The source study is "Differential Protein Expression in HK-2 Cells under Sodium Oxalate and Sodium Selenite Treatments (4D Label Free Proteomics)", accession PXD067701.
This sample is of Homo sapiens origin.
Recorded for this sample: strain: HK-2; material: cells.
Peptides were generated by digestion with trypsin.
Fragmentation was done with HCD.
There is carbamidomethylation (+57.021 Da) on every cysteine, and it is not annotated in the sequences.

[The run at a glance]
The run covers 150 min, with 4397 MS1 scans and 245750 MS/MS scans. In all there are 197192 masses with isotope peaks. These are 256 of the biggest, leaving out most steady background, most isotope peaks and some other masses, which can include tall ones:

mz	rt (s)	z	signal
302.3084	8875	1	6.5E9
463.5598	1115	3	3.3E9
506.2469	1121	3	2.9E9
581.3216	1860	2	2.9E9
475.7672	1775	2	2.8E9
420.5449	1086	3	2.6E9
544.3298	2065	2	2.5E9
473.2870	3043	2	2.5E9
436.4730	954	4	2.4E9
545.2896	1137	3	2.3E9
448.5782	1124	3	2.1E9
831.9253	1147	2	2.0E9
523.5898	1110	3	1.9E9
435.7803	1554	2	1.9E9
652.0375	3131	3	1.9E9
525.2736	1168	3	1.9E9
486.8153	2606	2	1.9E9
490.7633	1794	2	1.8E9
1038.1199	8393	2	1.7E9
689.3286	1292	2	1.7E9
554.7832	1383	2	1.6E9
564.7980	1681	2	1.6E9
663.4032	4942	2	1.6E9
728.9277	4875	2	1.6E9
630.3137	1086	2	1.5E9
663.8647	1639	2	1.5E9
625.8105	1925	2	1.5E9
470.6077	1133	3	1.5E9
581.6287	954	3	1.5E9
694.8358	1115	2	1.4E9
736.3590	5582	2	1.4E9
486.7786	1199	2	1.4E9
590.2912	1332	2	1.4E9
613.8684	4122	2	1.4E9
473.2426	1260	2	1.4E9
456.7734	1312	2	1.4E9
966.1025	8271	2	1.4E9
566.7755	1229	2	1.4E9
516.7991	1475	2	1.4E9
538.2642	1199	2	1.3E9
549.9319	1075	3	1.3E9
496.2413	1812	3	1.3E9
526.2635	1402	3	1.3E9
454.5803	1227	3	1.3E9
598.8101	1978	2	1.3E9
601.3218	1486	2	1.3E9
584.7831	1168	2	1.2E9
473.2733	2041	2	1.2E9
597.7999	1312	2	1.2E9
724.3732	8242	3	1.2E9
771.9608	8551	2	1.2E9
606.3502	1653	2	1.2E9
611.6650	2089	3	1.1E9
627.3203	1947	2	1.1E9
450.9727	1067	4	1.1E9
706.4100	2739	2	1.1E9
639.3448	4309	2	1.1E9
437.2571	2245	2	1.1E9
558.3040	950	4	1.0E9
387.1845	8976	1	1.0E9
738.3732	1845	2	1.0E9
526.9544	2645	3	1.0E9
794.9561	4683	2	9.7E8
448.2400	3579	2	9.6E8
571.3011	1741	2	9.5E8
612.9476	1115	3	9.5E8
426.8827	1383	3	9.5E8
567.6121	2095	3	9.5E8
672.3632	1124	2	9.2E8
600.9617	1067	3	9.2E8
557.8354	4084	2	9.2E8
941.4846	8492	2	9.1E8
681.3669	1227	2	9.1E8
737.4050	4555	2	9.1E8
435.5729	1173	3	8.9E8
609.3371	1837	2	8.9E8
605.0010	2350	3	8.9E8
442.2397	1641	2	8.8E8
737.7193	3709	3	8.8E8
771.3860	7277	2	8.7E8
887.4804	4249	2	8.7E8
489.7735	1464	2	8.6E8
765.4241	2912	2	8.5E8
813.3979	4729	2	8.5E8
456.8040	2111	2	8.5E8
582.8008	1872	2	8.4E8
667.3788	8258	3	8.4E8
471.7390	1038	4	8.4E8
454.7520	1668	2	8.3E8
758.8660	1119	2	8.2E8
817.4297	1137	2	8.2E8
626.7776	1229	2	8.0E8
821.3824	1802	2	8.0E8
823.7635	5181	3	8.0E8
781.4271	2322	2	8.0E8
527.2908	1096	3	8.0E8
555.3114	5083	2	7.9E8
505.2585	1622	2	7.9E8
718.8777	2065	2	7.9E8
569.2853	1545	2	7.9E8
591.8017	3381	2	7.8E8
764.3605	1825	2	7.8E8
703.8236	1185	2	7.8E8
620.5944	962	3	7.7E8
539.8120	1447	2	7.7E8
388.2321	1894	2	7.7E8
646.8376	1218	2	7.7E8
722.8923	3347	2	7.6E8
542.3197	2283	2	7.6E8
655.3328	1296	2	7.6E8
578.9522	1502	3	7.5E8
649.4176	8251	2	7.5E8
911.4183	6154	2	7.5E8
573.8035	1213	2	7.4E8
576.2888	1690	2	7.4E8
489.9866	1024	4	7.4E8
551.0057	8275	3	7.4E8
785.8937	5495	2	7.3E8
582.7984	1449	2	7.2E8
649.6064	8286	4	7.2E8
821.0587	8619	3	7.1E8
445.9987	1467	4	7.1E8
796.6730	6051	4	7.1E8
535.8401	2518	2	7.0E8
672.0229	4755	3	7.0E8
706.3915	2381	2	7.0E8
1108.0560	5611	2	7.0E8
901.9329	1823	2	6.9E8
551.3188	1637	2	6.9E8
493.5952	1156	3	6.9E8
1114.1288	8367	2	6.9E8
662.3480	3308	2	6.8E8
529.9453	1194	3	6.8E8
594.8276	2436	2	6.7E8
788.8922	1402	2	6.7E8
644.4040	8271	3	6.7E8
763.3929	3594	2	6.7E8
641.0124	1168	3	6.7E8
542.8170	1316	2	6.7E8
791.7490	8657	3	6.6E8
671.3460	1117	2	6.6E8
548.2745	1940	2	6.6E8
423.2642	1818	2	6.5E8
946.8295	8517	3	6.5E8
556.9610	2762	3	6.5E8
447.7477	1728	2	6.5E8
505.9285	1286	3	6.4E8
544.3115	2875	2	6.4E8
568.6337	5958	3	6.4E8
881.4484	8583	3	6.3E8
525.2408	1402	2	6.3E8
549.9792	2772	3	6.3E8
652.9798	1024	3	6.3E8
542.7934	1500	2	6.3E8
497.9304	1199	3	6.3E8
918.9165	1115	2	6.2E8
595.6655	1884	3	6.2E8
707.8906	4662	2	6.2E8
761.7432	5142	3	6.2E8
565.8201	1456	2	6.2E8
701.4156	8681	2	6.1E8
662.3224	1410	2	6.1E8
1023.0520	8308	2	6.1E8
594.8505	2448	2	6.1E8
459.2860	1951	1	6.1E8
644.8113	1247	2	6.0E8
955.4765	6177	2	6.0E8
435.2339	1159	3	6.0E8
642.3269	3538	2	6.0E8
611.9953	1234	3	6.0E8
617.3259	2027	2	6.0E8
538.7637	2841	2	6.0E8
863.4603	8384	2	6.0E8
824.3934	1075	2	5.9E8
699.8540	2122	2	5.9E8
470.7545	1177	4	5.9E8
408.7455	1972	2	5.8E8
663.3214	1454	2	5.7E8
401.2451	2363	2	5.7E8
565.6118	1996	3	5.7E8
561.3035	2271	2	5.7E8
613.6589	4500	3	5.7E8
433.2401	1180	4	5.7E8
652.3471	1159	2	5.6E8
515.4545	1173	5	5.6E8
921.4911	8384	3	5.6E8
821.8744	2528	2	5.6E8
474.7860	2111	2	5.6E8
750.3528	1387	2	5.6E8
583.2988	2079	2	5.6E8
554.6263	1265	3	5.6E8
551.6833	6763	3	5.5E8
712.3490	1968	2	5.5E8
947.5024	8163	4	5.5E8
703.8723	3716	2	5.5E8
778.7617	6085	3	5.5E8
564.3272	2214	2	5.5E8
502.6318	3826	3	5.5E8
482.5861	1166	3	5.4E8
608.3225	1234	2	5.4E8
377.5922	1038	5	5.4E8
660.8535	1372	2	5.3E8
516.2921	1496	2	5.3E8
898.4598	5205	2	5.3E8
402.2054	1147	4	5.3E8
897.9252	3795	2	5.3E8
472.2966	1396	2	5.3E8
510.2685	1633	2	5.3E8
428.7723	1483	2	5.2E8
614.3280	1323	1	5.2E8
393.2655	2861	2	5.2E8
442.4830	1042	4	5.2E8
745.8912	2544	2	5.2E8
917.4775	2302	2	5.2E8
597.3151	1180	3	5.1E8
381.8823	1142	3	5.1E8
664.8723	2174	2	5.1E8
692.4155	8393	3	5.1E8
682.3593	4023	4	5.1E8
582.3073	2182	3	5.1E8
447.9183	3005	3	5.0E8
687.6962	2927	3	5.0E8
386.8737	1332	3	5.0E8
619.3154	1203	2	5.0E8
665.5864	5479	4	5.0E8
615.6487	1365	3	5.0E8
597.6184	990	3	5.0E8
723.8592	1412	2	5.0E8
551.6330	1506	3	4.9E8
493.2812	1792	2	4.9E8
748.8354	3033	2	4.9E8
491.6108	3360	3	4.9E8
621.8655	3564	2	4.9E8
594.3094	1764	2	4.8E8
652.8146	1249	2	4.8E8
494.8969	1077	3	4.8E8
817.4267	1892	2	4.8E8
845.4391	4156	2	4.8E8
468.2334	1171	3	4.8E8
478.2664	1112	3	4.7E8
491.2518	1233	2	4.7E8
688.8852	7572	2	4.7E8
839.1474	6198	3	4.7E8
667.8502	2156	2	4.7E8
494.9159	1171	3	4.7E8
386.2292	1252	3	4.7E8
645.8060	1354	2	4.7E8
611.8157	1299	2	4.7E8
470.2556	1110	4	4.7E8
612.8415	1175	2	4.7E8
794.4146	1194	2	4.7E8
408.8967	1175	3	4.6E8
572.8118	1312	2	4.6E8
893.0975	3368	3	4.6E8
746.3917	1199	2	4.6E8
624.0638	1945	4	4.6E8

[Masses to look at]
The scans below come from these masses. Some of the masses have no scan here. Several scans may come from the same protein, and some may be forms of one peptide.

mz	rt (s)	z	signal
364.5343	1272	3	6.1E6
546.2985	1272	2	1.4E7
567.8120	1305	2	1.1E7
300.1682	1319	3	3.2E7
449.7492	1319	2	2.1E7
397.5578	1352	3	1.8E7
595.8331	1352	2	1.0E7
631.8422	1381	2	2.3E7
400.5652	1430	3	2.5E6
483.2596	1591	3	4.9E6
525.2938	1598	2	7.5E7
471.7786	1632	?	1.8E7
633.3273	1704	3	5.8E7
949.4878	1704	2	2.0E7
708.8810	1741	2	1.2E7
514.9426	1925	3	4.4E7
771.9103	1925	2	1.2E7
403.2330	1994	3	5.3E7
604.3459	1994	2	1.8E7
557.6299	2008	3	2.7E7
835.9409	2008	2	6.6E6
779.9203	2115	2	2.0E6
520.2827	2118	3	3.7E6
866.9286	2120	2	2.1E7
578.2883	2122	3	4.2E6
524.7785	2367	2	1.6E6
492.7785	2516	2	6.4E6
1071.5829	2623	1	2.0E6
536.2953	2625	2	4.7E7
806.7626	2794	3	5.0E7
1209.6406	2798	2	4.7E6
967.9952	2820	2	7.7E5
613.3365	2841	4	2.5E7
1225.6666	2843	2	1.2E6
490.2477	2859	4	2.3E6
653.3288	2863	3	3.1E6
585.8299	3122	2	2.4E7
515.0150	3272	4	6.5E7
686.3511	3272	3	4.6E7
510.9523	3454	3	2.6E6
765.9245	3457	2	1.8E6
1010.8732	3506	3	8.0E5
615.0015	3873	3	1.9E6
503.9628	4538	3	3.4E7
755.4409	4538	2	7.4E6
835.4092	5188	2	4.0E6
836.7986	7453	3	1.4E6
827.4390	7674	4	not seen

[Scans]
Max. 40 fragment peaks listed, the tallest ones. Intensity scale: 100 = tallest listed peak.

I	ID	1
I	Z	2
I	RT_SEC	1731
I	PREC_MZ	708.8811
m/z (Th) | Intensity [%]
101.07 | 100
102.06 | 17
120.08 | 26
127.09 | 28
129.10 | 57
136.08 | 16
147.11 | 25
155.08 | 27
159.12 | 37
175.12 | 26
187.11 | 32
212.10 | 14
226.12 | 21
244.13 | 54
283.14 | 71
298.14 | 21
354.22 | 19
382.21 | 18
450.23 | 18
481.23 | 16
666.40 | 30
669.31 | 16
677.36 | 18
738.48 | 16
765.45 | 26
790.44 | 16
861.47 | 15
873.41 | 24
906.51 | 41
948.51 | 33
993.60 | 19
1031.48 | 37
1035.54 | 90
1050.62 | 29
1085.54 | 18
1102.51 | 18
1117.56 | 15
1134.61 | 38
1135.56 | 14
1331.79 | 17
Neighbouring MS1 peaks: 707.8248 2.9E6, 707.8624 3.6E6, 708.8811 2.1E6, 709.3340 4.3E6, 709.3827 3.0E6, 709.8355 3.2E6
Interpretation: GPQVSSALNLDTSK (high)
Explained peaks: 147.11: y1, 450.23: y4, 677.36: y6, 790.44: y7, 861.47: y8, 948.51: y9, 1035.54: y10, 1134.61: y11, 155.08: b2, 283.14: b3, 382.21: b4, 129.10: y1-H2O, 127.09: a2, 101.07: immonium Q
Likely interfering peptide: SVGAPGGAPTPALGPSAPQKPLR (3+, m/z 709.40): 175.12: y1, 187.11: b2, 244.13: b3, 738.48: y6, 993.60: y9, 1050.62: y10

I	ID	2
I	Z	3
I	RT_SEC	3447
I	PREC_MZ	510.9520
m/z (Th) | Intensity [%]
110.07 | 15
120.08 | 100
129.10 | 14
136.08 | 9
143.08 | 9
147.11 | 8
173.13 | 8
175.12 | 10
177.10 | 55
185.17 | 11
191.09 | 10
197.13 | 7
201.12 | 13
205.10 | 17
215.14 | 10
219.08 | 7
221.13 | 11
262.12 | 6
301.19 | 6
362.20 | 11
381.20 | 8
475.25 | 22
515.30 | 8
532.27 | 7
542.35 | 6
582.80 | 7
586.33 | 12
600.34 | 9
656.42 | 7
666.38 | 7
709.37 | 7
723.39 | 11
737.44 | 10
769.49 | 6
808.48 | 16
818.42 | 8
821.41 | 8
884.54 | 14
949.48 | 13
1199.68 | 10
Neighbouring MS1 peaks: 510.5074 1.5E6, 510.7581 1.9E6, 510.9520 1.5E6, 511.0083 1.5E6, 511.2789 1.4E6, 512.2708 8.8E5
Interpretation: ISMSDIDLNLKGPK (high)
Explained peaks: 147.11: y1, 301.19: y3, 215.14: y4 2+, 656.42: y6, 769.49: y7, 1199.68: y11, 600.34: y11 2+, 709.37: y13 2+, 201.12: b2, 129.10: y1-H2O, 173.13: a2

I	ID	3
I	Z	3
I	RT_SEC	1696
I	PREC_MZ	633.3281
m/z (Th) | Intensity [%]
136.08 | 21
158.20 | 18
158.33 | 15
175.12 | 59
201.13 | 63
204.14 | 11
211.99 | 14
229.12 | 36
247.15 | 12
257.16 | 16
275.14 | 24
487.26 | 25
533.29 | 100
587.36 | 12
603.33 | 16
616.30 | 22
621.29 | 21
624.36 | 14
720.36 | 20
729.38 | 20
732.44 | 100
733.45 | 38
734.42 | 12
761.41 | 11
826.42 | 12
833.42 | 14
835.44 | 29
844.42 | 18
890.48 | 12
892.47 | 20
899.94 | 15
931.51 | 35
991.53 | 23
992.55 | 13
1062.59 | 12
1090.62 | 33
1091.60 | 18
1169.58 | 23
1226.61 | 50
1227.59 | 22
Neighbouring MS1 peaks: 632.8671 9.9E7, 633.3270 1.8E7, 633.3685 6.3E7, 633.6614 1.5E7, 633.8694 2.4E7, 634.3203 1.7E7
Interpretation: VESDLKGPEVDIEGPEGK (high)
Explained peaks: 204.14: y2, 487.26: y5, 616.30: y6, 844.42: y8, 1226.61: y12, 835.44: y16 2+, 899.94: y17 2+, 229.12: b2, 729.38: b7, 826.42: b8, 1169.58: b11, 201.13: a2

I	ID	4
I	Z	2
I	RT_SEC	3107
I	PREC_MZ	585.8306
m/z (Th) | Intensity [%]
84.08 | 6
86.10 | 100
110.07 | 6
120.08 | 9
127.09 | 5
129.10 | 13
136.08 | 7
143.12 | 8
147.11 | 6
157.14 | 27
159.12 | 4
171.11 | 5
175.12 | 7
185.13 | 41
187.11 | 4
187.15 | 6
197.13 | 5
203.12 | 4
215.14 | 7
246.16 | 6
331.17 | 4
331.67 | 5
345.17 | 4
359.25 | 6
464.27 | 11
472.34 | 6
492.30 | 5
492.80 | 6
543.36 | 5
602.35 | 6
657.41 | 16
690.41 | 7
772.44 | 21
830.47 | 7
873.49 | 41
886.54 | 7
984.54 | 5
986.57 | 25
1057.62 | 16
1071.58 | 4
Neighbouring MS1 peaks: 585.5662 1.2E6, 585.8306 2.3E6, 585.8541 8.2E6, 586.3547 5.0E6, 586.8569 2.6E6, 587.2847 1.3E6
Interpretation: VSGPDLDLNLK (high)
Explained peaks: 147.11: y1, 602.35: y5, 830.47: y7, 464.27: y8 2+, 984.54: y9, 1071.58: y10, 187.11: b2, 129.10: y1-H2O, 159.12: a2, 84.08: immonium K-NH3, 86.10: immonium L/I

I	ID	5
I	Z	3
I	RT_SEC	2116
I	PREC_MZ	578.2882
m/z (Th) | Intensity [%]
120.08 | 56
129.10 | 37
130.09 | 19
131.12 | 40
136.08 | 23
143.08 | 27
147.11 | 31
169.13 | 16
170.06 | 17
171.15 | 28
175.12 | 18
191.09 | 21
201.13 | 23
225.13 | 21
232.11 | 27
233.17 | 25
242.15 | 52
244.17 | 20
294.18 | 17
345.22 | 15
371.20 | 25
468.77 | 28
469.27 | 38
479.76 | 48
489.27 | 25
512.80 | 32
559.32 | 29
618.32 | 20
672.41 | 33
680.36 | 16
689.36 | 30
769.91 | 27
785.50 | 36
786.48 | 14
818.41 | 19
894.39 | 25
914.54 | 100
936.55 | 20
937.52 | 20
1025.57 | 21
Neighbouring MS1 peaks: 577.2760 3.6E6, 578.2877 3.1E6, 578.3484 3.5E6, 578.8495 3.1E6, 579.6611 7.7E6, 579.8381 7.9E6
Interpretation: ASLGSLEGEAEAEASSPK (fairly high)
Explained peaks: 147.11: y1, 244.17: y2, 489.27: y5, 618.32: y6, 689.36: y7, 129.10: y1-H2O, 130.09: y1-NH3

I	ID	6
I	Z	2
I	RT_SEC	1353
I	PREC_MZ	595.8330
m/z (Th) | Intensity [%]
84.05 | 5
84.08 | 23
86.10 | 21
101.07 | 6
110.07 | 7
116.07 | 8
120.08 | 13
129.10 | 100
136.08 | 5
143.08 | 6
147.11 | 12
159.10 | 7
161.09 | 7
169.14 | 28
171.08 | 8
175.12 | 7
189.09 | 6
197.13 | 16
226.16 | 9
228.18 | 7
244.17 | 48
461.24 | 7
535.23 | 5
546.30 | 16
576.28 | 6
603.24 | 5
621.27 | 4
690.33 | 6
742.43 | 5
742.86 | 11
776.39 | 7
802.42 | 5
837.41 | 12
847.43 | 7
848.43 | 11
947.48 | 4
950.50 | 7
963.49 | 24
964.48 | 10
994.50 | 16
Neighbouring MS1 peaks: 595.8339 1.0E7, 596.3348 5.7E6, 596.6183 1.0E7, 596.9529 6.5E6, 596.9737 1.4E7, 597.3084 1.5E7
Interpretation: VKGDFDVSVPK (high)
Explained peaks: 147.11: y1, 244.17: y2, 963.49: y9, 546.30: y10 2+, 228.18: b2, 848.43: b8, 129.10: y1-H2O, 226.16: y2-H2O, 84.08: immonium K-NH3, 120.08: immonium F

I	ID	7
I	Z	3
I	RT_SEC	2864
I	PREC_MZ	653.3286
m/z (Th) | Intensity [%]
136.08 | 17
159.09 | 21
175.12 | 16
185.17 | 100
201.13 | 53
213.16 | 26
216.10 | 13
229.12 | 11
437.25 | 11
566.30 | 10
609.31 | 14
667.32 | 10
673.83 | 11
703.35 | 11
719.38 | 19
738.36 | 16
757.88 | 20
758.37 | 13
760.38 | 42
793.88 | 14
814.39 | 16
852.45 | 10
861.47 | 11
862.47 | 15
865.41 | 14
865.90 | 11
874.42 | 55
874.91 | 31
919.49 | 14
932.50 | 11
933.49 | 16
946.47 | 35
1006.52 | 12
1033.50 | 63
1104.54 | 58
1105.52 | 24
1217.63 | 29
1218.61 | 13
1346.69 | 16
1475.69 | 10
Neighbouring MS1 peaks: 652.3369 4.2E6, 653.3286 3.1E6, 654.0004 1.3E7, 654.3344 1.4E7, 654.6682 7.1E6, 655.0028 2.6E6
Interpretation: DINTPDVDVHGPDWHLK (very low)
Explained peaks: 852.45: y7, 757.88: y13 2+, 865.41: y15 2+, 229.12: b2, 566.30: y4-NH3, 201.13: a2, 159.09: immonium W

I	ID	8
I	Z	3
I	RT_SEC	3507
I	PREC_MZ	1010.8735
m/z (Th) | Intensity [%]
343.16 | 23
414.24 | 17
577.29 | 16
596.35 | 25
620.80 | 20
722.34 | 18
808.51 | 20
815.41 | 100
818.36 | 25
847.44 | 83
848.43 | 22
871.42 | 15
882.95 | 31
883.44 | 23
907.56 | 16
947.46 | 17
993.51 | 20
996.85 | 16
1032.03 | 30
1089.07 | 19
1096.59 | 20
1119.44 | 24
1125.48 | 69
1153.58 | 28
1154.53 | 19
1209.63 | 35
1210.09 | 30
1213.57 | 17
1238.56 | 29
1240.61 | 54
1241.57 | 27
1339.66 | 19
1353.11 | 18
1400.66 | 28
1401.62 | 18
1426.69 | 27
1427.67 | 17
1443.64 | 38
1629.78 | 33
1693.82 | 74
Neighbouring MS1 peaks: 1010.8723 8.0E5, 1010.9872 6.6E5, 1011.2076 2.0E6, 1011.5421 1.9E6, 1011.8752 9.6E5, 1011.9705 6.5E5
Interpretation: VEGGVK[Carbamyl]GGQIGLQAPGLSVSGPQGHLESGSGK (low)
Explained peaks: 871.42: y9, 1153.58: y12, 577.29: y12 2+, 1240.61: y13, 620.80: y13 2+, 1339.66: y14, 1426.69: y15, 1693.82: y18, 847.44: y18 2+, 882.95: y19 2+, 1032.03: y22 2+, 1209.63: y26 2+, 343.16: b4

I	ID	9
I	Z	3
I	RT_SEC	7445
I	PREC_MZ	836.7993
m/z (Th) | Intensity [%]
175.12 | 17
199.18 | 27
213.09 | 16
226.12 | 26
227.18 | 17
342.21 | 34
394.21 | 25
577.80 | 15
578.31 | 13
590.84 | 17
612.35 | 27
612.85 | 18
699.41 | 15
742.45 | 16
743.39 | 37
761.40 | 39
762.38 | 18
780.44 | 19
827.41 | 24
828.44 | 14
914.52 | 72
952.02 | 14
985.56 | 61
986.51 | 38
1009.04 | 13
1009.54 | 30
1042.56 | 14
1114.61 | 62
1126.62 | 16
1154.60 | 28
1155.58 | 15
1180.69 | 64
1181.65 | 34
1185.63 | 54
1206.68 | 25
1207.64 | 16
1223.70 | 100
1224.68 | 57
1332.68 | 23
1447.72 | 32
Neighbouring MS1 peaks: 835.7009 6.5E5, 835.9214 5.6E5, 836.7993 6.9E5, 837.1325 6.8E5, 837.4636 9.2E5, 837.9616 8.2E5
Interpretation: not identified

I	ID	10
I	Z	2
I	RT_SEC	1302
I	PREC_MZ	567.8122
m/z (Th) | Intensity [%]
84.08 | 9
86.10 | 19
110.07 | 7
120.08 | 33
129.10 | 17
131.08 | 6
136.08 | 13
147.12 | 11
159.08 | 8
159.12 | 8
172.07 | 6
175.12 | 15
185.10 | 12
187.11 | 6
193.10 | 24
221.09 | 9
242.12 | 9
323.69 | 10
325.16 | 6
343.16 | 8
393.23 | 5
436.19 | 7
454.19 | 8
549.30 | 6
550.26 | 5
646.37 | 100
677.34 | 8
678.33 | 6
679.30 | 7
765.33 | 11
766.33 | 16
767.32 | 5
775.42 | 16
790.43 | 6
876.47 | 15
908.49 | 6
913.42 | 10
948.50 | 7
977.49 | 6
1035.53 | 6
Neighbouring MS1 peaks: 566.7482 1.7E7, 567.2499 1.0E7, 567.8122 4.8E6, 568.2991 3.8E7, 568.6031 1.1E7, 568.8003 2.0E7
Relative to scan 1, this peptide measures about 282.14 Da lighter. The peaks in common include that scan's y1, y6, y7, y9 and y10.
Interpretation: VSSALNLDTSK (fairly high)
Explained peaks: 147.12: y1, 677.34: y6, 790.43: y7, 948.50: y9, 1035.53: y10, 187.11: b2, 129.10: y1-H2O, 159.12: a2, 84.08: immonium K-NH3, 86.10: immonium L/I

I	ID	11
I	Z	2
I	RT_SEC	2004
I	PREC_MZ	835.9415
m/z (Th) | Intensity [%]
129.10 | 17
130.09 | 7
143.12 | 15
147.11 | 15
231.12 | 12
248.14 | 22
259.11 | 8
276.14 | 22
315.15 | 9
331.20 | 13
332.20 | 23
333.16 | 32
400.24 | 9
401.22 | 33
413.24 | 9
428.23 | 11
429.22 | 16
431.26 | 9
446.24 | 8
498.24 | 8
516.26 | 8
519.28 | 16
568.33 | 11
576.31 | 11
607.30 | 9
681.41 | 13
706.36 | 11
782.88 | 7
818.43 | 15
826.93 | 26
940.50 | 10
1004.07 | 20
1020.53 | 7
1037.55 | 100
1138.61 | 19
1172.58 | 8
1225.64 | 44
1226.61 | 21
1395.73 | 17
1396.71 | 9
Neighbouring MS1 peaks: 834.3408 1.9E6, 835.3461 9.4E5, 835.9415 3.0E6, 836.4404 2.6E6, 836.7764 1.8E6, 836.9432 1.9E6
Interpretation: QFGISTPGSDLHVNAK (high)
Explained peaks: 147.11: y1, 332.20: y3, 431.26: y4, 568.33: y5, 681.41: y6, 940.50: y9, 1037.55: y10, 519.28: y10 2+, 1138.61: y11, 1225.64: y12, 1395.73: y14, 276.14: b2, 333.16: b3, 446.24: b4, 129.10: y1-H2O, 130.09: y1-NH3, 1020.53: y10-NH3, 259.11: b2-NH3, 315.15: b3-H2O, 428.23: b4-H2O, 429.22: b4-NH3, 516.26: b5-NH3, 248.14: a2, 826.93: p-H2O 2+

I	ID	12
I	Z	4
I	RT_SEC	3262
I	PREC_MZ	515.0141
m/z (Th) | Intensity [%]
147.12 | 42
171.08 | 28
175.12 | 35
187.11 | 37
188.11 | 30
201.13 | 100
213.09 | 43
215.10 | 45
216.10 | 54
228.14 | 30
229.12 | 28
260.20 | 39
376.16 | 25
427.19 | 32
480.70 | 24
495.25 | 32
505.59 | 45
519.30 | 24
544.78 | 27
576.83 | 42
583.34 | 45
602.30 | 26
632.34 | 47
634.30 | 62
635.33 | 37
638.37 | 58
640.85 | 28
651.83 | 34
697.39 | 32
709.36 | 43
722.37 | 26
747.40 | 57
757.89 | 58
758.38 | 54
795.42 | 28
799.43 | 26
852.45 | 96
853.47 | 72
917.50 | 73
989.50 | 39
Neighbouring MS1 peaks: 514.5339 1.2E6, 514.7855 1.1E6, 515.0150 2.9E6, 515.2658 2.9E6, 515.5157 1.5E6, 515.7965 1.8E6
Interpretation: VDINTPDVDVHGPDWHLK (high)
Explained peaks: 147.12: y1, 260.20: y2, 583.34: y4, 795.42: y6, 852.45: y7, 989.50: y8, 495.25: y8 2+, 544.78: y9 2+, 602.30: y10 2+, 651.83: y11 2+, 709.36: y12 2+, 757.89: y13 2+, 505.59: y13 3+, 215.10: b2, 187.11: a2

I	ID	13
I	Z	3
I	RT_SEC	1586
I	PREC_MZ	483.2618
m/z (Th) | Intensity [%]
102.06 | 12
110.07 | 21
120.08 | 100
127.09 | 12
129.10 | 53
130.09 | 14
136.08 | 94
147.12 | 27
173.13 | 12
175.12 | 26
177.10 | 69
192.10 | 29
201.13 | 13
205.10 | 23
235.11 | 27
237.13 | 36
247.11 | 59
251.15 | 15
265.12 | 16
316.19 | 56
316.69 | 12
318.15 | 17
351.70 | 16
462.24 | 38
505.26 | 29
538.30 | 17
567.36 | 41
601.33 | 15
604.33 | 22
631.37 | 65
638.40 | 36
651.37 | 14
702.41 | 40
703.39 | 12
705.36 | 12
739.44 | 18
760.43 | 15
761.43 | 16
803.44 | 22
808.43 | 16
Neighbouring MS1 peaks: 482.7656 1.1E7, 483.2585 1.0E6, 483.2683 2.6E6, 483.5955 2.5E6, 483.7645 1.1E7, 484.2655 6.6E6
Interpretation: SLKGDLDASVPSMK (low)
Explained peaks: 147.12: y1, 462.24: y4, 201.13: b2, 129.10: y1-H2O, 130.09: y1-NH3, 173.13: a2

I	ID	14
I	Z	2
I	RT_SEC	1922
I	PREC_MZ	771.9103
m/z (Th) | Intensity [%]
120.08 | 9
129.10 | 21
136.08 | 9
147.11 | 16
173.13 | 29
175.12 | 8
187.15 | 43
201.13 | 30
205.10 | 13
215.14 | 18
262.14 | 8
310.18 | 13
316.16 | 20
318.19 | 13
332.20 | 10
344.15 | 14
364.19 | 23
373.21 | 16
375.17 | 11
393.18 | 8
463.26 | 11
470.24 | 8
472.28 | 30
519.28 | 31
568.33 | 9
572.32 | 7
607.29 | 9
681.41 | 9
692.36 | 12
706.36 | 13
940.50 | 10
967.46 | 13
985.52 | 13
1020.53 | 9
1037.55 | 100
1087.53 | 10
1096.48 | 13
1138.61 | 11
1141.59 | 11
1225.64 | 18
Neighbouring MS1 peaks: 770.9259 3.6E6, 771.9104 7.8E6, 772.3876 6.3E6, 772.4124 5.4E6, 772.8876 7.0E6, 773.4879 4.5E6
Against scan 11, the neutral mass is about 128.06 Da lighter. Shared peaks include scan 11's y1, y3, y5, y6, y9, y10, y10 2+ and y12. Moved by the same mass: scan 11's b3 to 205.10 (b2 here).
Interpretation: FGISTPGSDLHVNAK (high)
Explained peaks: 147.11: y1, 332.20: y3, 568.33: y5, 681.41: y6, 940.50: y9, 1037.55: y10, 519.28: y10 2+, 1225.64: y12, 205.10: b2, 129.10: y1-H2O, 201.13: y2-NH3, 1020.53: y10-NH3, 316.16: int SDL, 607.29: int PGSDLH, 120.08: immonium F

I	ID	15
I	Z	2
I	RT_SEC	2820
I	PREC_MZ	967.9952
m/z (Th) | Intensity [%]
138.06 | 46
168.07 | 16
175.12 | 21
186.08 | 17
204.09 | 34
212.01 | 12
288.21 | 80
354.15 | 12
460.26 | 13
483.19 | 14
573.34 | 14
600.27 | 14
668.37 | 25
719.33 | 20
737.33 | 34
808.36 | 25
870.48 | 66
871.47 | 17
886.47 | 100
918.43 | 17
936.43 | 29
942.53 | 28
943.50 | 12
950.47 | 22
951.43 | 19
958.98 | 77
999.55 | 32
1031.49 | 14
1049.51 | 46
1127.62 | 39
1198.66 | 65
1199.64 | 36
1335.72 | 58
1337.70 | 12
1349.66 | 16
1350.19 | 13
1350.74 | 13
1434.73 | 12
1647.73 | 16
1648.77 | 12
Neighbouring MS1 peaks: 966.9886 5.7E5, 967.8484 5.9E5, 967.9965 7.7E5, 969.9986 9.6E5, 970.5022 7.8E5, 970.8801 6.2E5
Interpretation: EGGGAEVHAQLPSLEGDLR (fairly high)
Explained peaks: 175.12: y1, 288.21: y2, 460.26: y4, 886.47: y8, 999.55: y9, 1127.62: y10, 1198.66: y11, 1335.72: y12, 668.37: y12 2+, 600.27: b7, 737.33: b8, 808.36: b9, 936.43: b10, 1049.51: b11, 354.15: b5-H2O, 483.19: b6-H2O, 719.33: b8-H2O, 918.43: b10-H2O, 1031.49: b11-H2O, 958.98: p-H2O 2+

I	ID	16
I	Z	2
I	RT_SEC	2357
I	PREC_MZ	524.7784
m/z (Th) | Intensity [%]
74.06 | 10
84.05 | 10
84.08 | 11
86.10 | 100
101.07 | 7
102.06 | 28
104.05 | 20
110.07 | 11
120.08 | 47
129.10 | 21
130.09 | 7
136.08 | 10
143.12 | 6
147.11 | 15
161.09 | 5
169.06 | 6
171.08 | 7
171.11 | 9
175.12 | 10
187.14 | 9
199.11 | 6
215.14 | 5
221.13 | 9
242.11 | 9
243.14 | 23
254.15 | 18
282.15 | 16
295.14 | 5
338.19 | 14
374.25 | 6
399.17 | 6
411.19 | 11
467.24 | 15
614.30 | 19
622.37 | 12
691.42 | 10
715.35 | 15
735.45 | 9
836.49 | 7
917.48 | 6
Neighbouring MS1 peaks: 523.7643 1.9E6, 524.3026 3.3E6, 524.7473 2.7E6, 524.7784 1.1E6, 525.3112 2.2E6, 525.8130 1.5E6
Interpretation: MSDIDLNLK (low)
Explained peaks: 147.11: y1, 374.25: y3, 917.48: y8, 129.10: y1-H2O, 130.09: y1-NH3, 84.08: immonium K-NH3, 86.10: immonium L/I, 104.05: immonium M

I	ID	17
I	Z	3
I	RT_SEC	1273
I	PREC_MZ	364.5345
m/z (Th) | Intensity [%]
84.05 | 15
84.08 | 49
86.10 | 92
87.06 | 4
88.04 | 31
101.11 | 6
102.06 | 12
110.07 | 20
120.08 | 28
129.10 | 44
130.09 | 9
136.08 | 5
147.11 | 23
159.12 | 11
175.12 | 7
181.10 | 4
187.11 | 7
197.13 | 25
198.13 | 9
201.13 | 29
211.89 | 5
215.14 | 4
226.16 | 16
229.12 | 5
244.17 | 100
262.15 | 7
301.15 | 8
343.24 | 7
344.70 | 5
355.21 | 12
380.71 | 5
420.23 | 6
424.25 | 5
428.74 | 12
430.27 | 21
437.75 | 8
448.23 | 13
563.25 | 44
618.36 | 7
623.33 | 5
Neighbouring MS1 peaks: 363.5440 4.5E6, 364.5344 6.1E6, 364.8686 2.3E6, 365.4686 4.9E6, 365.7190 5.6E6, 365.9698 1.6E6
Interpretation: KGDFDVSVPK (high)
Explained peaks: 147.11: y1, 244.17: y2, 343.24: y3, 430.27: y4, 301.15: b3, 448.23: b4, 563.25: b5, 129.10: y1-H2O, 130.09: y1-NH3, 226.16: y2-H2O, 101.11: a1, 420.23: a4, 84.08: immonium K-NH3, 88.04: immonium D, 120.08: immonium F

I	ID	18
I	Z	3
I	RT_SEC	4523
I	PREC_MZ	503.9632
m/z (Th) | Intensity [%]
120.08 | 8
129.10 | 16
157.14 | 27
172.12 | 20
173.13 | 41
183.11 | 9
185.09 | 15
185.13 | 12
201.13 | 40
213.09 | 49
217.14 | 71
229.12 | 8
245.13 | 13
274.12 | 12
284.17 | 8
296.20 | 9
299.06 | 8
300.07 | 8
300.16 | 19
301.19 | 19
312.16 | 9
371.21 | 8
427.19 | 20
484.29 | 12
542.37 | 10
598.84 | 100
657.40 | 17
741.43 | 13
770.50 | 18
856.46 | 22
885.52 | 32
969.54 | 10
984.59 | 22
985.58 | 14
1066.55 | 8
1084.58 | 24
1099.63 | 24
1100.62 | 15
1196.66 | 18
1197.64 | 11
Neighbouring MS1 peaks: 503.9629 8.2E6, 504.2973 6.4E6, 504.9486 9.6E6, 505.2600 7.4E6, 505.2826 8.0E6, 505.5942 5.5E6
Interpretation: ISIPDVDLDLKGPK (fairly high)
Explained peaks: 301.19: y3, 542.37: y5, 657.40: y6, 885.52: y8, 984.59: y9, 1196.66: y11, 598.84: y11 2+, 201.13: b2, 129.10: y1-H2O, 183.11: b2-H2O, 296.20: b3-H2O, 173.13: a2, 312.16: int PDV, 427.19: int PDVD

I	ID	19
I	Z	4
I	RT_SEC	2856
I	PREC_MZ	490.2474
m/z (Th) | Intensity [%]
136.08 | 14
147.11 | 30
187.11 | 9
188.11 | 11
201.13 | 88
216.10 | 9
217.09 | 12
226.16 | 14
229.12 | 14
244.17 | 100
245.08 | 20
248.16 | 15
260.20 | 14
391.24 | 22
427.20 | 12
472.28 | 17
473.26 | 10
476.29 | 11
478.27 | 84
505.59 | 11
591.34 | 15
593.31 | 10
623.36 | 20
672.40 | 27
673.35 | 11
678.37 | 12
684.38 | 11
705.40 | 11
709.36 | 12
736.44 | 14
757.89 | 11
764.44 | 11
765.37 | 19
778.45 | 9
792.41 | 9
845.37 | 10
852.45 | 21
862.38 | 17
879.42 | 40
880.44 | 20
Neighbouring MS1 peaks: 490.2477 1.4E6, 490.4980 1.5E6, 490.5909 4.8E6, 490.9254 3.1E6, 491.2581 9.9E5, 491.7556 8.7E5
Against scan 12, this peptide measures about 99.07 Da lighter. Shared peaks include scan 12's y1, y2, y7, y12 2+, y13 2+ and y13 3+.
Interpretation: DINTPDVDVHGPDWHLK (fairly high)
Explained peaks: 147.11: y1, 260.20: y2, 852.45: y7, 709.36: y12 2+, 757.89: y13 2+, 505.59: y13 3+, 229.12: b2, 593.31: y10-H2O 2+, 201.13: a2

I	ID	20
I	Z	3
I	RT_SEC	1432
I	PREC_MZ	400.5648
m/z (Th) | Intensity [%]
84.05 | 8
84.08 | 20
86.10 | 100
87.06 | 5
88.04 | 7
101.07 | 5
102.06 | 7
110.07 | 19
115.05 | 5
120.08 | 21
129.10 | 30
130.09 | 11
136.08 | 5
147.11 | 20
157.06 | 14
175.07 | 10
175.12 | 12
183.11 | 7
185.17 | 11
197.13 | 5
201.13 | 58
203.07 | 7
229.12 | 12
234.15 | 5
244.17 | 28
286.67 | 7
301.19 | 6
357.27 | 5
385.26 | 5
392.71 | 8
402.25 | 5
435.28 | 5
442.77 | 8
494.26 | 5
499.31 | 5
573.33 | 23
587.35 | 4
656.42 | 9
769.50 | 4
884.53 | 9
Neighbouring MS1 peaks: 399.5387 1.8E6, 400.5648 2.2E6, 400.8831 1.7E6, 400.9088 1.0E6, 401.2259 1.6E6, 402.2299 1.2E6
Compared with scan 2, the neutral mass is about 331.16 Da lighter. Shared peaks include that scan's y1, y3, y6 and y7.
Interpretation: SDIDLNLKGPK (high)
Explained peaks: 147.11: y1, 244.17: y2, 301.19: y3, 656.42: y6, 769.50: y7, 385.26: y7 2+, 884.53: y8, 442.77: y8 2+, 499.31: y9 2+, 203.07: b2, 129.10: y1-H2O, 130.09: y1-NH3, 175.07: a2, 84.08: immonium K-NH3, 86.10: immonium L/I, 87.06: immonium N, 88.04: immonium D

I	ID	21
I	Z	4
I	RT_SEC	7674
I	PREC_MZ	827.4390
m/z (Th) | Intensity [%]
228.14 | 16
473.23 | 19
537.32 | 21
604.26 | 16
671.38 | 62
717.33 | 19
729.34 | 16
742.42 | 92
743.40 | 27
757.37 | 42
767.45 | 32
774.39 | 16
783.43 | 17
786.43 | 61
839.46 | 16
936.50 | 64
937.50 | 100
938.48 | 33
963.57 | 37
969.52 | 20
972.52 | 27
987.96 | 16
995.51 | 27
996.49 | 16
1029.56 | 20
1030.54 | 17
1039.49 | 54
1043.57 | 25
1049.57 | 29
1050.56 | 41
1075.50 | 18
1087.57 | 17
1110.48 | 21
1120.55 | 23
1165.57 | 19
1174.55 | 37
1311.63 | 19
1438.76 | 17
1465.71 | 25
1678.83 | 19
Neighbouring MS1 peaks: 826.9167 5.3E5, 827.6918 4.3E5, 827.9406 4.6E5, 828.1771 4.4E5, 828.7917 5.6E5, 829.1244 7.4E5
Interpretation: QGFDLNVPGGEIDASLKAPDVDVNIAGPDAALK (low)
Explained peaks: 671.38: y7, 742.42: y8, 969.52: y10, 783.43: y16 2+, 774.39: y16-H2O 2+

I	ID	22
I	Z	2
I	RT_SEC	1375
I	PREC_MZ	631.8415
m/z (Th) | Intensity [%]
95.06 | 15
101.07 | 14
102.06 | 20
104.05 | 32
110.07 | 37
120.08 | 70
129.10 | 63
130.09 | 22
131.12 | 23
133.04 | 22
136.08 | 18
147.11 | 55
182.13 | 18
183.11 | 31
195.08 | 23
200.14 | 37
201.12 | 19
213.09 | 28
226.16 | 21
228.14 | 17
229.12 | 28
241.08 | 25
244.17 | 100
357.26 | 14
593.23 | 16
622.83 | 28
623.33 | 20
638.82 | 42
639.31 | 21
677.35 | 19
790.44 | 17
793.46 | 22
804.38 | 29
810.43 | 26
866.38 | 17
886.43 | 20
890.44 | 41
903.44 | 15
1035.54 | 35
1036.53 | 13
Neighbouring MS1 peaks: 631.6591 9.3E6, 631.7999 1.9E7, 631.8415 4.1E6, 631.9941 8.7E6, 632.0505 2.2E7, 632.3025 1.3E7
Against scan 10, the neutral mass is about 128.06 Da heavier. Recurring here: scan 10's y1, y6, y7 and y10.
Interpretation: QVSSALNLDTSK (medium)
Explained peaks: 147.11: y1, 677.35: y6, 790.44: y7, 1035.54: y10, 129.10: y1-H2O, 130.09: y1-NH3, 101.07: a1, 200.14: a2, 622.83: p-H2O 2+, 623.33: p-NH3 2+

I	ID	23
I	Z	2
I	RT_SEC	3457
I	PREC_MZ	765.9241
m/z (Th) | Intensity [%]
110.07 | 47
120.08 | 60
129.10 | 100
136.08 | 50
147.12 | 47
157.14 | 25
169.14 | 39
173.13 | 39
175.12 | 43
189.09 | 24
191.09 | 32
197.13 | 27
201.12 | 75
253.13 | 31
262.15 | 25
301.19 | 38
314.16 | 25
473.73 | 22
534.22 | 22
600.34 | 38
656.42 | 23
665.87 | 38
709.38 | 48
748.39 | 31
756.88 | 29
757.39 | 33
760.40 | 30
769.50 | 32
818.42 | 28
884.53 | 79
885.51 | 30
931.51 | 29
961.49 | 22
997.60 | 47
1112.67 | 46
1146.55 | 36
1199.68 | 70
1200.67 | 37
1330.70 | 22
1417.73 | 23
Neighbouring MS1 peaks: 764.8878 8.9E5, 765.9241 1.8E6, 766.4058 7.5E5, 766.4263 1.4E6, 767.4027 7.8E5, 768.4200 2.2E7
Same neutral mass as scan 2, at another charge and at about the same time. The peaks in common include that scan's b2, y1, y3, y6, y7, y11, y11 2+ and y13 2+.
Interpretation: ISMSDIDLNLKGPK (high)
Explained peaks: 147.12: y1, 301.19: y3, 656.42: y6, 769.50: y7, 884.53: y8, 997.60: y9, 1199.68: y11, 600.34: y11 2+, 1330.70: y12, 665.87: y12 2+, 1417.73: y13, 709.38: y13 2+, 201.12: b2, 534.22: b5, 129.10: y1-H2O, 314.16: b3-H2O, 173.13: a2, 757.39: p-NH3 2+

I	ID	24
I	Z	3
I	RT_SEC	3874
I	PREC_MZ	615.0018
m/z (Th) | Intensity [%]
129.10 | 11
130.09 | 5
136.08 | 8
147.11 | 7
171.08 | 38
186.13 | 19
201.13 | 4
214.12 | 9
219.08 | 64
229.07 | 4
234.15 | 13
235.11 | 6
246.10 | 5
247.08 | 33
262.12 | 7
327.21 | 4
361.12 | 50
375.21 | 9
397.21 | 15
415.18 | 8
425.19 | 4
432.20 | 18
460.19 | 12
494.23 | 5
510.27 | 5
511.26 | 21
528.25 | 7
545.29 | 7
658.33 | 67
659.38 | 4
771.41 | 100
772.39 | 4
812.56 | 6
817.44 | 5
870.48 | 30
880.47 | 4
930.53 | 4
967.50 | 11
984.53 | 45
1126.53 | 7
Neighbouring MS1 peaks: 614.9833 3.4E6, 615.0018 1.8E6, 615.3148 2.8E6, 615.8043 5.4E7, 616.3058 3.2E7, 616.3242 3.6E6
Interpretation: SPQISMSDIDLNLKGPK (low)
Explained peaks: 147.11: y1, 129.10: y1-H2O, 130.09: y1-NH3

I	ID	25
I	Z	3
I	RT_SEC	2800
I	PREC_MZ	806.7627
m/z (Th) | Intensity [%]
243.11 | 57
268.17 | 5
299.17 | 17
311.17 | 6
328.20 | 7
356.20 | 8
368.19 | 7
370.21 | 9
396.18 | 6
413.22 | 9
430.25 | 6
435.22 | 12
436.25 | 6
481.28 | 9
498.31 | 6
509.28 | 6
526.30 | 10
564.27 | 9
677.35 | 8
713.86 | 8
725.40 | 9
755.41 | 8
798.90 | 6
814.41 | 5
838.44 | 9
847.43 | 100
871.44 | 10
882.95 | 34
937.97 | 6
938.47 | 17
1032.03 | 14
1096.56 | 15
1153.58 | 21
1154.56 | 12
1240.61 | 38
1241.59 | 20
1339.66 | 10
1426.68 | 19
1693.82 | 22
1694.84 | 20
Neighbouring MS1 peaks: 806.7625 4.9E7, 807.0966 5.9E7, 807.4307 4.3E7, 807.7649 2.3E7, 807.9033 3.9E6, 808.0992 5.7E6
Interpretation: GGQIGLQAPGLSVSGPQGHLESGSGK (high)
Explained peaks: 435.22: y5, 564.27: y6, 677.35: y7, 814.41: y8, 871.44: y9, 1096.56: y11, 1153.58: y12, 1240.61: y13, 1339.66: y14, 1426.68: y15, 713.86: y15 2+, 798.90: y17 2+, 847.43: y18 2+, 882.95: y19 2+, 1032.03: y22 2+, 243.11: b3, 356.20: b4, 413.22: b5, 526.30: b6, 725.40: b8, 838.44: y18-H2O 2+, 937.97: y20-H2O 2+, 938.47: y20-NH3 2+, 396.18: b5-NH3, 509.28: b6-NH3, 328.20: a4, 498.31: a6, 268.17: int PGL, 299.17: int GQI, 370.21: int GLQA

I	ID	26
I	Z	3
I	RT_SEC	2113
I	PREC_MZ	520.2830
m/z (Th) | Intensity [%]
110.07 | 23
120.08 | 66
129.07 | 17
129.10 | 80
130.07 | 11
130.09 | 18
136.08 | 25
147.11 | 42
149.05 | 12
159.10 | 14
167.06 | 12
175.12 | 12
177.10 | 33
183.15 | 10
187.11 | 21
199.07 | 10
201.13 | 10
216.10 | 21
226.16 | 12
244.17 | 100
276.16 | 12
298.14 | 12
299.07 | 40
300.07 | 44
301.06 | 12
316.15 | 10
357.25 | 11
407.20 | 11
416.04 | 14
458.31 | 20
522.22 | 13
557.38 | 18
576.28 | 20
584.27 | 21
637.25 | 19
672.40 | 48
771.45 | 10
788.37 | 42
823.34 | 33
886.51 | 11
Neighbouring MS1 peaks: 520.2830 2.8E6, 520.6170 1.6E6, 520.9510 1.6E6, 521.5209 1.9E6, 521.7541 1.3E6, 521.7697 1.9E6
Interpretation: GFKGEGPDVDVTLPK (high)
Explained peaks: 147.11: y1, 244.17: y2, 357.25: y3, 458.31: y4, 557.38: y5, 672.40: y6, 576.28: b6, 788.37: b8, 129.10: y1-H2O, 130.09: y1-NH3, 226.16: y2-H2O, 177.10: a2, 201.13: int VT, 298.14: int DVT-H2O, 316.15: int DVT, 120.08: immonium F

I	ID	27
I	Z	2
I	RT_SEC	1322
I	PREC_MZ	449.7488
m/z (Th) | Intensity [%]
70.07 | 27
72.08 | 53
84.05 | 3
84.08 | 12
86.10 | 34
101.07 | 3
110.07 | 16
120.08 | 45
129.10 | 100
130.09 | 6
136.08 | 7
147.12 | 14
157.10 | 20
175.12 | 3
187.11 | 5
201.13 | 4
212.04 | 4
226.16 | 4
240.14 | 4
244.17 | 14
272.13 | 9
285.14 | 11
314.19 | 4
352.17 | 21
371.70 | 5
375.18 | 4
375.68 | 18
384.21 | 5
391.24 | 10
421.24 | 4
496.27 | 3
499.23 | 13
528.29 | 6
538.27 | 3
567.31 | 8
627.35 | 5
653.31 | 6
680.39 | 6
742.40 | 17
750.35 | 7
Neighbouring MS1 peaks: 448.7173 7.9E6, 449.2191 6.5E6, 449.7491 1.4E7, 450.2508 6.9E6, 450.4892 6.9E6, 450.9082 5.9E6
Interpretation: GVDVHFPK (high)
Explained peaks: 147.12: y1, 244.17: y2, 391.24: y3, 528.29: y4, 314.19: y5 2+, 742.40: y6, 371.70: y6 2+, 421.24: y7 2+, 157.10: b2, 272.13: b3, 130.09: y1-NH3, 226.16: y2-H2O, 129.10: a2, 285.14: int HF, 352.17: int DVH, 384.21: int VHF, 499.23: int DVHF, 70.07: immonium P, 72.08: immonium V, 84.08: immonium K-NH3, 110.07: immonium H, 120.08: immonium F

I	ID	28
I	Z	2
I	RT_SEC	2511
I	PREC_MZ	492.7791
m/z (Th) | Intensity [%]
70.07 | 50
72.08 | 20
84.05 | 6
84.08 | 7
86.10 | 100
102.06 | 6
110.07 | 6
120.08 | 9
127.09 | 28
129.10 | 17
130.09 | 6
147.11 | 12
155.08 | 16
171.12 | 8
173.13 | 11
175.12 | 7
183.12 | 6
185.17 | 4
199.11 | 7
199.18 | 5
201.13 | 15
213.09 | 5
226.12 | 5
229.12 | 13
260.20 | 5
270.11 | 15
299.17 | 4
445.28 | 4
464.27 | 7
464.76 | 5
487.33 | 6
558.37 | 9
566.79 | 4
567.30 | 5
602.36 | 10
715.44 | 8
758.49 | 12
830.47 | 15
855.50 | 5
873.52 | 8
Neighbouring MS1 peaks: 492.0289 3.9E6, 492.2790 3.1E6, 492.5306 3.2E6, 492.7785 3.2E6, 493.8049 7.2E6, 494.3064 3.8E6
Against scan 4, the neutral mass is about 186.10 Da lighter. Shared peaks include that scan's y1, y5, y7 and y8 2+.
Interpretation: GPDLDLNLK (high)
Explained peaks: 147.11: y1, 260.20: y2, 487.33: y4, 602.36: y5, 715.44: y6, 830.47: y7, 464.27: y8 2+, 155.08: b2, 270.11: b3, 129.10: y1-H2O, 130.09: y1-NH3, 127.09: a2, 201.13: int DL-CO, 213.09: int PD, 229.12: int DL, 70.07: immonium P, 84.08: immonium K-NH3, 86.10: immonium L/I

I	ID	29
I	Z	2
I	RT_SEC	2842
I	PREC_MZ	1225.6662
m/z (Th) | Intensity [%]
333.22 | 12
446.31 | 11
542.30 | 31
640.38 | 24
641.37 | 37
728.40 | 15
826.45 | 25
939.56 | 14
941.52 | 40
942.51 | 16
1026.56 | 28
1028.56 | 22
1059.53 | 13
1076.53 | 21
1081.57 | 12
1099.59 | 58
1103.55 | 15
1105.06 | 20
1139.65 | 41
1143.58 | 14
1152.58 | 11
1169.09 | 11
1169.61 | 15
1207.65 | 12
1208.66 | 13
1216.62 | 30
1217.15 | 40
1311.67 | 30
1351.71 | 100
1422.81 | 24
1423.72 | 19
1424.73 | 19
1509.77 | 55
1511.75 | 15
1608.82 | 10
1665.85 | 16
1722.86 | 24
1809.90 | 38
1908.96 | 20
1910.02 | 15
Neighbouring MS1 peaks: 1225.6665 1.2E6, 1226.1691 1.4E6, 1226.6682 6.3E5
Interpretation: IKGGADVSGGVSAPDISLGEGHLSVK (high)
Explained peaks: 333.22: y3, 640.38: y6, 826.45: y8, 1026.56: y10, 1139.65: y11, 1351.71: y13, 1509.77: y15, 1665.85: y17, 1809.90: y19, 1076.53: y23 2+, 1105.06: y24 2+, 1169.09: y25 2+, 542.30: b6, 641.37: b7, 728.40: b8, 941.52: b11, 1028.56: b12, 1099.59: b13, 1311.67: b15, 1424.73: b16, 1511.75: b17, 1059.53: b23 2+, 1152.58: b25 2+, 1081.57: b13-H2O, 1143.58: b25-H2O 2+, 1216.62: p-H2O 2+, 1217.15: p-NH3 2+

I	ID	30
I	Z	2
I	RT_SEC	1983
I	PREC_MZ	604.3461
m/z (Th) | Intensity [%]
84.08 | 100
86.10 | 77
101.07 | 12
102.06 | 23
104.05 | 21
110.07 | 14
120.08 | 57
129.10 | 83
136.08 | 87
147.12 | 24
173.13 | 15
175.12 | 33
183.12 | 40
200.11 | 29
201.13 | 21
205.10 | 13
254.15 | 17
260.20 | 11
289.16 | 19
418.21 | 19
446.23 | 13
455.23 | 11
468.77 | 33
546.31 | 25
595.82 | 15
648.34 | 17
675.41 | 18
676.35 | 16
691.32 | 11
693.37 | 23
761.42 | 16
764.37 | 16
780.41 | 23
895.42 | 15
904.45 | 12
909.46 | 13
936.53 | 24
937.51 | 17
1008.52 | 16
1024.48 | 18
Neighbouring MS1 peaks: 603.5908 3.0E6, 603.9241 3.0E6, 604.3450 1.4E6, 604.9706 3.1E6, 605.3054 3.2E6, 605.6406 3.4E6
Interpretation: VTAPDVDLHLK (fairly high)
Explained peaks: 147.12: y1, 260.20: y2, 936.53: y8, 468.77: y8 2+, 201.13: b2, 129.10: y1-H2O, 546.31: y10-NH3 2+, 183.12: b2-H2O, 254.15: b3-H2O, 173.13: a2, 84.08: immonium K-NH3, 86.10: immonium L/I, 110.07: immonium H

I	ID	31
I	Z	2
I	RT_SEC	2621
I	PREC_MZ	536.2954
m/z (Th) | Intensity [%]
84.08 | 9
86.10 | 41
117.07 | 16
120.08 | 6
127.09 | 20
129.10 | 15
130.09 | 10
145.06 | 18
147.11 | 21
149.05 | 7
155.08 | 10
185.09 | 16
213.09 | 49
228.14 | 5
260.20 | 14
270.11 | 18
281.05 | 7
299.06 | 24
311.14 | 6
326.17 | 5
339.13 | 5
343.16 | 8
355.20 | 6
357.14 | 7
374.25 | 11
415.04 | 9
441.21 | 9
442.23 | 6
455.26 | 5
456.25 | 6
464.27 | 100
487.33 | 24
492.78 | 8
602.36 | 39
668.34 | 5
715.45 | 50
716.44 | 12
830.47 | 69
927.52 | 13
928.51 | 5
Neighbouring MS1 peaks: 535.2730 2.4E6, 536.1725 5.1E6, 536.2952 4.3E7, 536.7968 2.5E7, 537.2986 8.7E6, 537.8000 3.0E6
Compared with scan 28, the neutral mass is about 87.03 Da heavier. Shared peaks include scan 28's y1, y2, y4, y5, y6, y7 and y8 2+. Moved by the same mass: scan 28's b3 to 357.14 (b4 here).
Interpretation: SGPDLDLNLK (high)
Explained peaks: 147.11: y1, 260.20: y2, 374.25: y3, 487.33: y4, 602.36: y5, 715.45: y6, 830.47: y7, 927.52: y8, 464.27: y8 2+, 492.78: y9 2+, 145.06: b2, 357.14: b4, 129.10: y1-H2O, 130.09: y1-NH3, 455.26: y8-H2O 2+, 339.13: b4-H2O, 117.07: a2, 127.09: int GP-CO, 155.08: int GP, 185.09: int PD-CO, 213.09: int PD, 228.14: int LN, 270.11: int GPD, 326.17: int PDL, 343.16: int DLN, 441.21: int PDLD, 84.08: immonium K-NH3, 86.10: immonium L/I

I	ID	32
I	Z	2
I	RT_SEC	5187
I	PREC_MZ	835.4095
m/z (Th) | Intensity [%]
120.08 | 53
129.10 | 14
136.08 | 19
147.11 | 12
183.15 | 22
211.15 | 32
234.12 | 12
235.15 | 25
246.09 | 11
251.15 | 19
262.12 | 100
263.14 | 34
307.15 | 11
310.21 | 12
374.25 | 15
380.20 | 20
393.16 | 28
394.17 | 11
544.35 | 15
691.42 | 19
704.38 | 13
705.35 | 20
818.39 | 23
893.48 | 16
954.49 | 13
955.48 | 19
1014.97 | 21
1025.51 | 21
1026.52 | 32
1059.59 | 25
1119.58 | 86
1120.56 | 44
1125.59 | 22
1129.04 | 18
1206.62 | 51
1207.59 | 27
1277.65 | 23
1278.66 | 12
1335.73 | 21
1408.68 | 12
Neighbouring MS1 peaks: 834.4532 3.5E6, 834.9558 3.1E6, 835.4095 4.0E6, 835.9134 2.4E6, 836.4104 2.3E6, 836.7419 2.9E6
Interpretation: FNMASPESDFGINLK (high)
Explained peaks: 147.11: y1, 374.25: y3, 544.35: y5, 691.42: y6, 893.48: y8, 1119.58: y10, 1206.62: y11, 1277.65: y12, 1408.68: y13, 262.12: b2, 393.16: b3, 129.10: y1-H2O, 234.12: a2, 246.09: int NM, 120.08: immonium F

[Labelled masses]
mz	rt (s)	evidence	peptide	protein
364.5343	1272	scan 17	KGDFDVSVPK	AHNAK
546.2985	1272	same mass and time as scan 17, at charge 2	KGDFDVSVPK	AHNAK
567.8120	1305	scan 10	VSSALNLDTSK	AHNAK
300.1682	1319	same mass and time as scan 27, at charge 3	GVDVHFPK	AHNAK
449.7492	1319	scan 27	GVDVHFPK	AHNAK
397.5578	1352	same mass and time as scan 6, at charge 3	VKGDFDVSVPK	AHNAK
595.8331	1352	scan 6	VKGDFDVSVPK	AHNAK
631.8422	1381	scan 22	QVSSALNLDTSK (uncertain)	AHNAK, if the peptide is right
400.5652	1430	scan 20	SDIDLNLKGPK	AHNAK
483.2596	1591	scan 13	SLKGDLDASVPSMK (uncertain)	AHNAK, if the peptide is right
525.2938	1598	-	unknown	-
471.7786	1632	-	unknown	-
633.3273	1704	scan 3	VESDLKGPEVDIEGPEGK	AHNAK
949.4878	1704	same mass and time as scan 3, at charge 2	VESDLKGPEVDIEGPEGK	AHNAK
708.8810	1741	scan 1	GPQVSSALNLDTSK	AHNAK
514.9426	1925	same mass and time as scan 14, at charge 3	FGISTPGSDLHVNAK	AHNAK
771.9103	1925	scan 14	FGISTPGSDLHVNAK	AHNAK
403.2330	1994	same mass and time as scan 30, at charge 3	VTAPDVDLHLK	AHNAK
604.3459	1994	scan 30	VTAPDVDLHLK	AHNAK
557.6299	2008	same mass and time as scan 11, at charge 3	QFGISTPGSDLHVNAK	AHNAK
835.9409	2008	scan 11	QFGISTPGSDLHVNAK	AHNAK
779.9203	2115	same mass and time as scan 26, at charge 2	GFKGEGPDVDVTLPK	AHNAK
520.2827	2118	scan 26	GFKGEGPDVDVTLPK	AHNAK
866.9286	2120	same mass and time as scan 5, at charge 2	ASLGSLEGEAEAEASSPK	AHNAK
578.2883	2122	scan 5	ASLGSLEGEAEAEASSPK	AHNAK
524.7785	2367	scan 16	MSDIDLNLK (only a guess)	AHNAK, if the peptide is right
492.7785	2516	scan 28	GPDLDLNLK	AHNAK
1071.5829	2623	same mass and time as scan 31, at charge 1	SGPDLDLNLK	AHNAK
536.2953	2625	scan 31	SGPDLDLNLK	AHNAK
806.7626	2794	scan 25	GGQIGLQAPGLSVSGPQGHLESGSGK	AHNAK
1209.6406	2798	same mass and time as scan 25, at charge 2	GGQIGLQAPGLSVSGPQGHLESGSGK	AHNAK
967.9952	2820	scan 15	EGGGAEVHAQLPSLEGDLR	AHNAK
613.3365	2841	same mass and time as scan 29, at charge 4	IKGGADVSGGVSAPDISLGEGHLSVK	AHNAK
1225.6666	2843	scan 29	IKGGADVSGGVSAPDISLGEGHLSVK	AHNAK
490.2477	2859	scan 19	DINTPDVDVHGPDWHLK	AHNAK
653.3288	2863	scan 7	DINTPDVDVHGPDWHLK (only a guess)	AHNAK, if the peptide is right
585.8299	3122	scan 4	VSGPDLDLNLK	AHNAK
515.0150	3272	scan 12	VDINTPDVDVHGPDWHLK	AHNAK
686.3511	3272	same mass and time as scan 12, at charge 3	VDINTPDVDVHGPDWHLK	AHNAK
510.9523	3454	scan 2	ISMSDIDLNLKGPK	AHNAK
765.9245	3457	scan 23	ISMSDIDLNLKGPK	AHNAK
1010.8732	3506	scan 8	VEGGVK[Carbamyl]GGQIGLQAPGLSVSGPQGHLESGSGK (only a guess)	AHNAK, if the peptide is right
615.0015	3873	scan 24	SPQISMSDIDLNLKGPK (uncertain)	AHNAK, if the peptide is right
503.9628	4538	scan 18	ISIPDVDLDLKGPK	AHNAK
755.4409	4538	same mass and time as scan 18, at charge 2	ISIPDVDLDLKGPK	AHNAK
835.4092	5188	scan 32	FNMASPESDFGINLK	AHNAK
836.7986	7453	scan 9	unknown	-
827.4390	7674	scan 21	QGFDLNVPGGEIDASLKAPDVDVNIAGPDAALK (uncertain)	AHNAK, if the peptide is right

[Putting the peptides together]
- Scans 1, 2, 3, 4, 5, 6, 10, 11, 12, 14, 15, 17, 18, 19, 20, 23, 25, 26, 27, 28, 29, 30, 31 and 32: 23 peptides of Neuroblast differentiation-associated protein AHNAK (AHNAK, Q09666). These scans cover residues 4328-4342, 4484-4501, 4519-4532, 4762-4779, 4849-4873, 4916-4926, 5249-5267, 5297-5307, 5410-5425, 5548-5562, 5566-5591, 5599-5612, 5630-5655, 5679-5686 and 5748-5765 of its 5890 residues. Scans 7, 8, 13, 16, 21, 22 and 24 may belong here too.